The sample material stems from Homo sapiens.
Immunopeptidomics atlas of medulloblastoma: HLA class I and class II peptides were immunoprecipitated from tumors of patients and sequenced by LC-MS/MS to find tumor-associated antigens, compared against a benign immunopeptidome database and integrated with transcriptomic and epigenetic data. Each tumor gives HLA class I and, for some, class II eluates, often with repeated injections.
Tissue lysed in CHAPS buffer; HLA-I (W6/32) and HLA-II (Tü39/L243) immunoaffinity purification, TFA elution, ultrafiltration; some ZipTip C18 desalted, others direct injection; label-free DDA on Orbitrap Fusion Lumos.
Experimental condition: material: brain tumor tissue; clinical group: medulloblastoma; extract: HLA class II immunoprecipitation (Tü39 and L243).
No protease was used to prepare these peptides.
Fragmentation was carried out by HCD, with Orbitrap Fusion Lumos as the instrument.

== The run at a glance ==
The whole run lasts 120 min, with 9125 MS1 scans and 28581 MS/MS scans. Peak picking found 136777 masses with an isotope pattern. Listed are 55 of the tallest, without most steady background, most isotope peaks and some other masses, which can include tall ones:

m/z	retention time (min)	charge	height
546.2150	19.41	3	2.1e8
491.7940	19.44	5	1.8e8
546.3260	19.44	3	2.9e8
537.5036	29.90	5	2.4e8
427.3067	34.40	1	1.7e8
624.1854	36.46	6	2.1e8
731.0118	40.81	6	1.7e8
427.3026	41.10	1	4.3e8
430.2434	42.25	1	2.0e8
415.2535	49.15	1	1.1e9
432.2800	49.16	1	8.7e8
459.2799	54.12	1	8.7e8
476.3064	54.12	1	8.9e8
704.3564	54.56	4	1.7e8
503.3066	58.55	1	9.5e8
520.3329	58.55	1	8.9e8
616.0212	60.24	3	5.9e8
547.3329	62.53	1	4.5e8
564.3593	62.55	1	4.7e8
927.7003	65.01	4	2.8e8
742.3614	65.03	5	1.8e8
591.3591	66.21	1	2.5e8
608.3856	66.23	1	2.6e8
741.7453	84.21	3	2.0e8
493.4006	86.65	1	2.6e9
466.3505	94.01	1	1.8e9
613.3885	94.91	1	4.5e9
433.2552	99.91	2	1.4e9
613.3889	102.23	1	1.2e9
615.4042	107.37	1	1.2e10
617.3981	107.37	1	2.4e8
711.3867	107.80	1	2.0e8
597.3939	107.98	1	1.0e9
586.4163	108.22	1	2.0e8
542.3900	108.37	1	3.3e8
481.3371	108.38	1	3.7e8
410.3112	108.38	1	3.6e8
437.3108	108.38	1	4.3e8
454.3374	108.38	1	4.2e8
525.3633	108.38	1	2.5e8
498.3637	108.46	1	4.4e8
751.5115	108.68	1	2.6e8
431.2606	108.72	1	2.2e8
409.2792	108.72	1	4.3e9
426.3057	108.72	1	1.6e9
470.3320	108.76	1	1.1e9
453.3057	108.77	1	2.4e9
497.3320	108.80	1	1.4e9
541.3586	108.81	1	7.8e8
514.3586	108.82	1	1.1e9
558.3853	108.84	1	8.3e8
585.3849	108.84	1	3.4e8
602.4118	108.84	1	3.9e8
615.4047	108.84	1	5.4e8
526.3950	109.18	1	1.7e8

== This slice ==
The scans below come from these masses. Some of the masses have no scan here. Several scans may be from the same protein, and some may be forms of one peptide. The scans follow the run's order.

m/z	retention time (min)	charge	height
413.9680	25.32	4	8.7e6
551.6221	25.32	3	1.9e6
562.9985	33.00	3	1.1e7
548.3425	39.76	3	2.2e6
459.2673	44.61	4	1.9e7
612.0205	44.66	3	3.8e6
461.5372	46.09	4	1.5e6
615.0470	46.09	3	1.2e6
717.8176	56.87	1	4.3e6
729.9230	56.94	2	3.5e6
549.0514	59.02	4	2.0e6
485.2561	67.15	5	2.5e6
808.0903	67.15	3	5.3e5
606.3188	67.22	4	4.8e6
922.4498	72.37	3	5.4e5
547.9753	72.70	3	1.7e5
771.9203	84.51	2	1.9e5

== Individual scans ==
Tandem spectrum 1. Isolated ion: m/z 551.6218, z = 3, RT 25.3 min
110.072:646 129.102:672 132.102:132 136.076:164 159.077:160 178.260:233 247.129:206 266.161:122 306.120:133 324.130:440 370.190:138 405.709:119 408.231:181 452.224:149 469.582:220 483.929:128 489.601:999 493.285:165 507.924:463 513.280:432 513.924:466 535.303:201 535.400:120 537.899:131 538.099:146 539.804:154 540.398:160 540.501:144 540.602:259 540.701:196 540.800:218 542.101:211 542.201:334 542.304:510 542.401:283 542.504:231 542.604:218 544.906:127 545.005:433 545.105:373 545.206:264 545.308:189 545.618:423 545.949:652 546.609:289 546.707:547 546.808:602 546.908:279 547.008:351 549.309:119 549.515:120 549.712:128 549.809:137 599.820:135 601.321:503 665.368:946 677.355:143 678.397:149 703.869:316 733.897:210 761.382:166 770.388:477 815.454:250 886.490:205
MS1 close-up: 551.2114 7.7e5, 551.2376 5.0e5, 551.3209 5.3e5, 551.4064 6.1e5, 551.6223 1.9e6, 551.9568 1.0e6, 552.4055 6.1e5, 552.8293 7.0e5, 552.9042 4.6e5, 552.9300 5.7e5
Hits:
* DAHKSEVAHRFKDL - near certain
Protein: Albumin (ALB, P02768)
Fragment ions: 132.102 = y1, 247.129 = y2, 678.397 = y5, 815.454 = y6, 408.231 = y6 2+, 886.490 = y7, 493.285 = y8 2+, 601.321 = y10 2+, 665.368 = y11 2+, 733.897 = y12 2+, 489.601 = y12 3+, 513.280 = y13 3+, 324.130 = b3, 452.224 = b4, 703.869 = b12 2+, 761.382 = b13 2+, 306.120 = b3-H2O, 159.077 = a2, 545.618 = precursor-H2O 3+, 545.949 = precursor-NH3 3+, 110.072 = Imm-H

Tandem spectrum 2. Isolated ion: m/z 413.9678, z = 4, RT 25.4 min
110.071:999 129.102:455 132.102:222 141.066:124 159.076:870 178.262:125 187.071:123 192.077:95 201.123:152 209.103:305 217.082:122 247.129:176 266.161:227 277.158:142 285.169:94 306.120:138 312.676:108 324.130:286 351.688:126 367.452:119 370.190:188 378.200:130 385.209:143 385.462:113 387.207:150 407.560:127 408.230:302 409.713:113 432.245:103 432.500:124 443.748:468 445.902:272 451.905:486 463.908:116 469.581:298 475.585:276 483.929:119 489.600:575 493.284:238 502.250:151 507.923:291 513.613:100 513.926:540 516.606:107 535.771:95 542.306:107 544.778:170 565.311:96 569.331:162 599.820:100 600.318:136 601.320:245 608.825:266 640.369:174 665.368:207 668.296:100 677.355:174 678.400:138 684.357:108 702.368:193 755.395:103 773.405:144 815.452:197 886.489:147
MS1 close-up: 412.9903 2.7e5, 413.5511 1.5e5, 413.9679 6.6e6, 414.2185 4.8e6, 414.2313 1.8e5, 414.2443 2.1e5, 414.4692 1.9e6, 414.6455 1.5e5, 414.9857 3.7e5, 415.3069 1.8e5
Same neutral mass as scan 1, at another charge and at about the same time. Recurring here: that scan's y5, y6, y6 2+, y7, y8 2+, y10 2+, y11 2+ and y12 3+.
Hits:
* DAHKSEVAHRFKDL - near certain
Protein: Albumin (ALB, P02768)
Fragment ions: 132.102 = y1, 247.129 = y2, 678.400 = y5, 815.452 = y6, 408.230 = y6 2+, 886.489 = y7, 443.748 = y7 2+, 493.284 = y8 2+, 601.320 = y10 2+, 665.368 = y11 2+, 489.600 = y12 3+, 367.452 = y12 4+, 385.209 = y13 4+, 187.071 = b2, 324.130 = b3, 668.296 = b6, 469.581 = b12 3+, 507.923 = b13 3+, 306.120 = b3-H2O, 159.076 = a2, 409.713 = precursor-NH3 4+, 209.103 = internal AH, 217.082 = internal SE, 266.161 = internal HK, 569.331 = internal HRFK, 110.071 = Imm-H, 385.462 = y13 4+ 13C

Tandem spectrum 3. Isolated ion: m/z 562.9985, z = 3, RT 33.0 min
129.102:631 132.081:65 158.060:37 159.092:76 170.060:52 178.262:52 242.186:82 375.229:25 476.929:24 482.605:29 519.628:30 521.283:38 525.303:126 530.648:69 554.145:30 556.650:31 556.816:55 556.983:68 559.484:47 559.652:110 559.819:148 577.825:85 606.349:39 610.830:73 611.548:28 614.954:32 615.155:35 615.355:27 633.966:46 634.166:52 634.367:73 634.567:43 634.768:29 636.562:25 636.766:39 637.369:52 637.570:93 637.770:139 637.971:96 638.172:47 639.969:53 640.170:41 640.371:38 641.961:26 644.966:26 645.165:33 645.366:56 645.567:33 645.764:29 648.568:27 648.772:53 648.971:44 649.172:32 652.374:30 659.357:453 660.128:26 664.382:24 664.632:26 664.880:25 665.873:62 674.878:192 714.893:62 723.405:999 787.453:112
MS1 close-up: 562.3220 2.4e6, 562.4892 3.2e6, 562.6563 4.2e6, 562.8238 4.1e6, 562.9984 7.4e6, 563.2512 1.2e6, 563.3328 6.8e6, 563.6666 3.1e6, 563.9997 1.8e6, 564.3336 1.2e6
Hits:
* LKKYLYEIARRHP - near certain
Protein: Albumin (ALB, P02768)
Fragment ions: 375.229 = y6 2+, 521.283 = y8 2+, 577.825 = y9 2+, 659.357 = y10 2+, 723.405 = y11 2+, 482.605 = y11 3+, 787.453 = y12 2+, 525.303 = y12 3+, 242.186 = b2, 714.893 = y11-NH3 2+

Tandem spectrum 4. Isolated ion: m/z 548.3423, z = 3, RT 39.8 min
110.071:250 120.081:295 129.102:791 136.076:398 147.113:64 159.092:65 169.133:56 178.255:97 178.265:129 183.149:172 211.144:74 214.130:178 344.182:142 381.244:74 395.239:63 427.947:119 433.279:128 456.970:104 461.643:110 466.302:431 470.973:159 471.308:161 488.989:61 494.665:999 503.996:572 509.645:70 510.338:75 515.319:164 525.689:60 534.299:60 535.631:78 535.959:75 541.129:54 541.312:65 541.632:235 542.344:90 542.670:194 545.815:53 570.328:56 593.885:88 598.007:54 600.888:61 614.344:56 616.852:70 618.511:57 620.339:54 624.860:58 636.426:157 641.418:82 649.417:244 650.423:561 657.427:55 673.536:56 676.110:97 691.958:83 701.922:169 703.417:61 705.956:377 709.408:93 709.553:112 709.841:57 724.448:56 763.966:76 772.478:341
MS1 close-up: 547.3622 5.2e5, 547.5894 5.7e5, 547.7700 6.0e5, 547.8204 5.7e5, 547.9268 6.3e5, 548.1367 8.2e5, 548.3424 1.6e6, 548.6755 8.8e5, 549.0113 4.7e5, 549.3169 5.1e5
Hits:
* VPSRVIHIRKLPID - very likely
Protein: Polypyrimidine tract-binding protein 1 (PTBP1, P26599)
Fragment ions: 344.182 = y3, 772.478 = y13 2+, 515.319 = y13 3+, 395.239 = b7 2+, 593.885 = b10 2+, 650.423 = b11 2+, 724.448 = y6-NH3, 763.966 = y13-NH3 2+, 641.418 = b11-H2O 2+, 169.133 = a2, 542.344 = precursor-H2O 3+, 542.670 = precursor-NH3 3+, 110.071 = Imm-H

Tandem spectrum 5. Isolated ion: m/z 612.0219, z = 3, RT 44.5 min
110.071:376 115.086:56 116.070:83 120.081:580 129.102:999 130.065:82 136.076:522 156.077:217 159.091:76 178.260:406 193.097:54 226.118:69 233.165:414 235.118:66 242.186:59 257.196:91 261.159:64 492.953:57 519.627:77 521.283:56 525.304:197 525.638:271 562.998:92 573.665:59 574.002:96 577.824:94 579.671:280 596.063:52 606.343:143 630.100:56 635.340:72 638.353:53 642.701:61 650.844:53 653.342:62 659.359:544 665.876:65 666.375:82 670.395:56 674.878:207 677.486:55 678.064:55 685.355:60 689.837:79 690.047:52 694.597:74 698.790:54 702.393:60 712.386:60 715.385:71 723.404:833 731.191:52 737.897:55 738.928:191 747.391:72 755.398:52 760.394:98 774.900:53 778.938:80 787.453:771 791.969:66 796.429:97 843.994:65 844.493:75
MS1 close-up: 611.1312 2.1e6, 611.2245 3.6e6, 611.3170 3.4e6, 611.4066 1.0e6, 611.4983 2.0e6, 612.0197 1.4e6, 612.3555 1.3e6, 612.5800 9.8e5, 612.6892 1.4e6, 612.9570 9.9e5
Relative to scan 3, this peptide measures about 147.07 Da heavier. Shared peaks include scan 3's y8 2+, y9 2+, y10 2+, y11 2+, y12 2+ and y12 3+.
Hits:
* FLKKYLYEIARRHP - near certain
Protein: Albumin (ALB, P02768)
Fragment ions: 116.070 = y1, 521.283 = y8 2+, 577.824 = y9 2+, 659.359 = y10 2+, 723.404 = y11 2+, 787.453 = y12 2+, 525.304 = y12 3+, 843.994 = y13 2+, 562.998 = y13 3+, 261.159 = b2, 235.118 = y2-H2O, 650.844 = y10-NH3 2+, 778.938 = y12-NH3 2+, 233.165 = a2, 606.343 = precursor-NH3 3+, 242.186 = internal LK, 257.196 = internal KK, 110.071 = Imm-H, 120.081 = Imm-F, 136.076 = Imm-Y, 525.638 = y12 3+ 13C, 844.493 = y13 2+ 13C

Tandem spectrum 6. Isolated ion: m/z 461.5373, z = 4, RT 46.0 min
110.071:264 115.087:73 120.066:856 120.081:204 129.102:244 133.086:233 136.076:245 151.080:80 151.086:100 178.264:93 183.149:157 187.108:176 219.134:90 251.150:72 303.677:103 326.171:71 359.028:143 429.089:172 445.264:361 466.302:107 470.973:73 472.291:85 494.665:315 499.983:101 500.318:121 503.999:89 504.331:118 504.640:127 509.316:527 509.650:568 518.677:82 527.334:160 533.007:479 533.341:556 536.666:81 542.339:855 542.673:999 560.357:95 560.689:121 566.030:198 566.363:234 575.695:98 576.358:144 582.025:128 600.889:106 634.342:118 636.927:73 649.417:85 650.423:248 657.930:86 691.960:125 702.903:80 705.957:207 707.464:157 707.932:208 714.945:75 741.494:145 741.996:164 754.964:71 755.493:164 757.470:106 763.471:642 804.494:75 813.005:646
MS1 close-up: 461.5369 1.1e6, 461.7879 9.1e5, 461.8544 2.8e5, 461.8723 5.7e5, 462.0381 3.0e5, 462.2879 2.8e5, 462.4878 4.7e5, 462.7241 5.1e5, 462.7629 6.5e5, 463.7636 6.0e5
Hits:
* VPSRVIHIRKLPIDVT - very likely
Protein: Polypyrimidine tract-binding protein 1 (PTBP1, P26599)
Fragment ions: 120.066 = y1, 219.134 = y2, 582.025 = y15 3+, 650.423 = b11 2+, 466.302 = b12 3+, 755.493 = b13 2+, 503.999 = b13 3+, 813.005 = b14 2+, 542.339 = b14 3+, 804.494 = b14-NH3 2+, 326.171 = internal PID, 110.071 = Imm-H, 504.331 = b13 3+ 13C, 542.673 = b14 3+ 13C

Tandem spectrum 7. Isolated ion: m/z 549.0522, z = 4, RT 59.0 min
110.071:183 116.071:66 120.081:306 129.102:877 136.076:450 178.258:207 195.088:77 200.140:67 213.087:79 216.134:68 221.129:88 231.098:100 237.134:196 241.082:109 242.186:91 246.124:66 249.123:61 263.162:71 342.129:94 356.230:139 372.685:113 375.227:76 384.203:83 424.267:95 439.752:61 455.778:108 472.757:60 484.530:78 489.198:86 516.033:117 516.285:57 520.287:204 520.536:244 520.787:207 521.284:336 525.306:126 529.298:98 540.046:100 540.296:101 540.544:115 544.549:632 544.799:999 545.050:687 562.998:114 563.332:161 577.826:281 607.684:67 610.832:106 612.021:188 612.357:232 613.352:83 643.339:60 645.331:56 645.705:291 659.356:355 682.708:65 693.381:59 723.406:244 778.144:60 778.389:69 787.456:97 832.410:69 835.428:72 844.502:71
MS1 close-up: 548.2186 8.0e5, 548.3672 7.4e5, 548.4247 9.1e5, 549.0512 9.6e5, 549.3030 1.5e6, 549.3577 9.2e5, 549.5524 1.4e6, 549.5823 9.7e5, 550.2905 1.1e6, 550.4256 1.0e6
Against scan 5, the neutral mass is about 359.14 Da heavier. The peaks in common include scan 5's y1, y8 2+, y9 2+, y10 2+, y11 2+, y12 2+, y12 3+ and y13 3+.
Hits:
* EETFLKKYLYEIARRHP - near certain
Protein: Albumin (ALB, P02768)
Fragment ions: 116.071 = y1, 375.227 = y6 2+, 439.752 = y7 2+, 521.284 = y8 2+, 577.826 = y9 2+, 659.356 = y10 2+, 723.406 = y11 2+, 787.456 = y12 2+, 525.306 = y12 3+, 562.998 = y13 3+, 612.021 = y14 3+, 645.705 = y15 3+, 484.530 = y15 4+, 693.381 = b16 3+, 241.082 = b2-H2O, 342.129 = b3-H2O, 489.198 = b4-H2O, 231.098 = a2, 544.549 = precursor-H2O 4+, 544.799 = precursor-NH3 4+, 221.129 = internal TF-CO, 242.186 = internal LK, 249.123 = internal TF, 110.071 = Imm-H, 120.081 = Imm-F, 136.076 = Imm-Y, 545.050 = precursor-NH3 4+ 13C, 563.332 = y13 3+ 13C, 612.357 = y14 3+ 13C

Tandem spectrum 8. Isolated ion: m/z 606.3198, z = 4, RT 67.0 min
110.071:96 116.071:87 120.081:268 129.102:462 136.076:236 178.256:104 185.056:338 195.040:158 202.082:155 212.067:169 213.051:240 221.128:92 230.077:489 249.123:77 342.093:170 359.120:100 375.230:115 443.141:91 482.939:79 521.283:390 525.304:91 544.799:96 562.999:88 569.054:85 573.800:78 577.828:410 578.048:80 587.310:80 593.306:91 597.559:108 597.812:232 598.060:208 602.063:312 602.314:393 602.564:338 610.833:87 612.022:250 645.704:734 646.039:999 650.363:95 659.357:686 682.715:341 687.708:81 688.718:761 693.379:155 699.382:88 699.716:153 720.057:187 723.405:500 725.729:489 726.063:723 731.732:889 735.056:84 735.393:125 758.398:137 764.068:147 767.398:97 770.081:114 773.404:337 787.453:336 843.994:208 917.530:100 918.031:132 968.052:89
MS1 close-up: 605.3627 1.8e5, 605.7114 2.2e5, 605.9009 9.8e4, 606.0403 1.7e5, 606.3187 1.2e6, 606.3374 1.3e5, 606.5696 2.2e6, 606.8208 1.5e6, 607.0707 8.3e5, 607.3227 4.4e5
Against scan 7, this peptide measures about 229.07 Da heavier. The peaks in common include that scan's y9 2+, y10 2+, y11 2+, y12 2+, y12 3+, y13 3+, y14 3+ and y15 3+.
Hits:
* DNEETFLKKYLYEIARRHP - near certain
Protein: Albumin (ALB, P02768)
Fragment ions: 116.071 = y1, 375.230 = y6 2+, 521.283 = y8 2+, 577.828 = y9 2+, 659.357 = y10 2+, 723.405 = y11 2+, 787.453 = y12 2+, 525.304 = y12 3+, 843.994 = y13 2+, 562.999 = y13 3+, 917.530 = y14 2+, 612.022 = y14 3+, 968.052 = y15 2+, 645.704 = y15 3+, 688.718 = y16 3+, 731.732 = y17 3+, 230.077 = b2, 359.120 = b3, 212.067 = b2-H2O, 213.051 = b2-NH3, 342.093 = b3-NH3, 202.082 = a2, 602.063 = precursor-NH3 4+, 221.128 = internal TF-CO, 249.123 = internal TF, 110.071 = Imm-H, 120.081 = Imm-F, 136.076 = Imm-Y, 602.314 = precursor-NH3 4+ 13C, 602.564 = precursor-NH3 4+ 13C2, 646.039 = y15 3+ 13C, 918.031 = y14 2+ 13C

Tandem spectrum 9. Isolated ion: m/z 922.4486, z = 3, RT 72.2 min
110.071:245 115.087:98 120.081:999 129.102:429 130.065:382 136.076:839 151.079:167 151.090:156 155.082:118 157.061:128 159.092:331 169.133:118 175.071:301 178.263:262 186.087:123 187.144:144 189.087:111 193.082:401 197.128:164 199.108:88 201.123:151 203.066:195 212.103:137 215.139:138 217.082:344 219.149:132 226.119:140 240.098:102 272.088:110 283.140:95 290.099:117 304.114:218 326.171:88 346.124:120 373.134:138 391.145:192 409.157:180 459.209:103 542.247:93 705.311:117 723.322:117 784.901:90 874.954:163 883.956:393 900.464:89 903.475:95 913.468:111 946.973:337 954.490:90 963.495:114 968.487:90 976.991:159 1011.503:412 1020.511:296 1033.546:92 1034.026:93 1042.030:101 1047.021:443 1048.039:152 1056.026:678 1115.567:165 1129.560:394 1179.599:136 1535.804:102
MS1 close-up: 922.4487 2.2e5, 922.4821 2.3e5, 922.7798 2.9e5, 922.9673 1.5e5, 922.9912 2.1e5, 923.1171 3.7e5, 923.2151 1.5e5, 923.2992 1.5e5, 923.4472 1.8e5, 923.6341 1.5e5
Hits:
* LTEDTYKPRIYTSPTWSAFVTDSS - very likely
Protein: Galectin-3-binding protein (LGALS3BP, Q08380)
Fragment ions: 193.082 = y2, 409.157 = y4, 215.139 = b2, 459.209 = b4, 723.322 = b6, 784.901 = b13 2+, 883.956 = b15 2+, 976.991 = b16 2+, 1020.511 = b17 2+, 1056.026 = b18 2+, 1129.560 = b19 2+, 175.071 = y2-H2O, 290.099 = y3-H2O, 391.145 = y4-H2O, 197.128 = b2-H2O, 326.171 = b3-H2O, 542.247 = b5-H2O, 705.311 = b6-H2O, 874.954 = b15-H2O 2+, 1011.503 = b17-H2O 2+, 1047.021 = b18-H2O 2+, 187.144 = a2, 189.087 = internal TS, 199.108 = internal PT, 201.123 = internal VT, 203.066 = internal DS, 217.082 = internal DT, 304.114 = internal TDS, 346.124 = internal TED, 120.081 = Imm-F, 136.076 = Imm-Y, 159.092 = Imm-W

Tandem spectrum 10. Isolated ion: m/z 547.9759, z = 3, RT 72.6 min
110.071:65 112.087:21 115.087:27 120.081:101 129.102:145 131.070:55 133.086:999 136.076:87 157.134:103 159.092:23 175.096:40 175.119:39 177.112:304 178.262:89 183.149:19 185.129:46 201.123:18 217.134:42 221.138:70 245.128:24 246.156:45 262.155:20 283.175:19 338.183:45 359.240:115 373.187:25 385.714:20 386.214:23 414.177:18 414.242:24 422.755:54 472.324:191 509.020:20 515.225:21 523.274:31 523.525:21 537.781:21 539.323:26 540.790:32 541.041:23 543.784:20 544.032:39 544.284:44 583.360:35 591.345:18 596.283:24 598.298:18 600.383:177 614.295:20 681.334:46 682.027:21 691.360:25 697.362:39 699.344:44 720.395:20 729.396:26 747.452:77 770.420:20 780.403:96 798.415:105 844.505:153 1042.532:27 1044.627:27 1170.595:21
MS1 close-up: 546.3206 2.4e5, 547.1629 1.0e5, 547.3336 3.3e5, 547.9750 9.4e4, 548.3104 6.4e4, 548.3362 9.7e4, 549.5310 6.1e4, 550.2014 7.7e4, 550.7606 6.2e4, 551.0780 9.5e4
Hits:
* ALEFHTVPFQLLAR - near certain
Protein: Galectin-3-binding protein (LGALS3BP, Q08380)
Fragment ions: 175.119 = y1, 246.156 = y2, 359.240 = y3, 472.324 = y4, 600.383 = y5, 747.452 = y6, 844.505 = y7, 422.755 = y7 2+, 1044.627 = y9, 591.345 = y10 2+, 729.396 = y12 2+, 185.129 = b2, 598.298 = b5, 699.344 = b6, 798.415 = b7, 1042.532 = b9, 1170.595 = b10, 583.360 = y5-NH3, 414.242 = y7-NH3 2+, 720.395 = y12-H2O 2+, 681.334 = b6-H2O, 780.403 = b7-H2O, 157.134 = a2, 770.420 = a7, 338.183 = internal HTV, 373.187 = internal PFQ, 414.177 = internal EFH, 515.225 = internal EFHT, 110.071 = Imm-H, 112.087 = Imm-R-NH3, 120.081 = Imm-F

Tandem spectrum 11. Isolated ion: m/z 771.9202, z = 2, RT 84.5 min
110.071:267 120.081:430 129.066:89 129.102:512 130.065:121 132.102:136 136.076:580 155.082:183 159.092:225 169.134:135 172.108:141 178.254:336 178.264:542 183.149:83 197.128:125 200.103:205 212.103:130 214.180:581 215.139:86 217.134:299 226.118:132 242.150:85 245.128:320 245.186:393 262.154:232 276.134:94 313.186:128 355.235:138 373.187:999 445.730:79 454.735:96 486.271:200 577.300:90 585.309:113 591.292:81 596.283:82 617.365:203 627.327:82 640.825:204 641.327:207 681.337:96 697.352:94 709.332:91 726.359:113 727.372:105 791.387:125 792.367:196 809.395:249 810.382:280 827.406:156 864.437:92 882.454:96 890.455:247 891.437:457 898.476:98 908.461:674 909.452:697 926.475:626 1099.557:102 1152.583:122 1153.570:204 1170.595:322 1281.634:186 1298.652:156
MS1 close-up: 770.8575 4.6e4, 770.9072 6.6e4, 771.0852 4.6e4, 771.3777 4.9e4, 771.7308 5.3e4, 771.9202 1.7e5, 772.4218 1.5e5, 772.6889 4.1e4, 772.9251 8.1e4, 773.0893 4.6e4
Hits:
* QALEFHTVPFQLL - near certain
Protein: Galectin-3-binding protein (LGALS3BP, Q08380)
Fragment ions: 132.102 = y1, 245.186 = y2, 617.365 = y5, 200.103 = b2, 313.186 = b3, 726.359 = b6, 827.406 = b7, 926.475 = b8, 1170.595 = b10, 1298.652 = b11, 355.235 = y3-H2O, 709.332 = b6-NH3, 809.395 = b7-H2O, 810.382 = b7-NH3, 908.461 = b8-H2O, 909.452 = b8-NH3, 454.735 = b8-H2O 2+, 1152.583 = b10-H2O, 1153.570 = b10-NH3, 1281.634 = b11-NH3, 640.825 = b11-H2O 2+, 172.108 = a2, 898.476 = a8, 169.134 = internal VP-CO, 197.128 = internal VP, 217.134 = internal PF-CO, 242.150 = internal QL, 245.128 = internal PF, 276.134 = internal FQ, 373.187 = internal PFQ, 486.271 = internal PFQL, 110.071 = Imm-H, 120.081 = Imm-F, 641.327 = b11-H2O 2+ 13C

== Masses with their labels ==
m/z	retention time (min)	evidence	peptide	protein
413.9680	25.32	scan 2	DAHKSEVAHRFKDL	ALB
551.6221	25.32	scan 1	DAHKSEVAHRFKDL	ALB
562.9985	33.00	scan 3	LKKYLYEIARRHP	ALB
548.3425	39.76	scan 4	VPSRVIHIRKLPID	PTBP1
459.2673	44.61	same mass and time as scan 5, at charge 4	FLKKYLYEIARRHP	ALB
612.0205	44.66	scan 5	FLKKYLYEIARRHP	ALB
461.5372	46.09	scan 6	VPSRVIHIRKLPIDVT	PTBP1
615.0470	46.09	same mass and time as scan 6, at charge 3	VPSRVIHIRKLPIDVT	PTBP1
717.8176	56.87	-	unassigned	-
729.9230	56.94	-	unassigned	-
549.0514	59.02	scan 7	EETFLKKYLYEIARRHP	ALB
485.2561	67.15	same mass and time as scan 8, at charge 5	DNEETFLKKYLYEIARRHP	ALB
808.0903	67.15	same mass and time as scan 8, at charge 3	DNEETFLKKYLYEIARRHP	ALB
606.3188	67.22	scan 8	DNEETFLKKYLYEIARRHP	ALB
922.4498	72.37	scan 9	LTEDTYKPRIYTSPTWSAFVTDSS	LGALS3BP
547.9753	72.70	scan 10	ALEFHTVPFQLLAR	LGALS3BP
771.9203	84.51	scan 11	QALEFHTVPFQLL	LGALS3BP

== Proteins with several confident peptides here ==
- Scans 1, 2, 3, 5, 7 and 8: 5 peptides of Albumin (ALB, P02768). These scans cover residues 25-38 and 153-171 of its 609 residues.
- Scans 4 and 6: 2 peptides of Polypyrimidine tract-binding protein 1 (PTBP1, P26599). These scans cover residues 56-71 of its 557 residues.
- Scans 9, 10 and 11: 3 peptides of Galectin-3-binding protein (LGALS3BP, Q08380). These scans cover residues 379-393 and 399-422 of its 585 residues.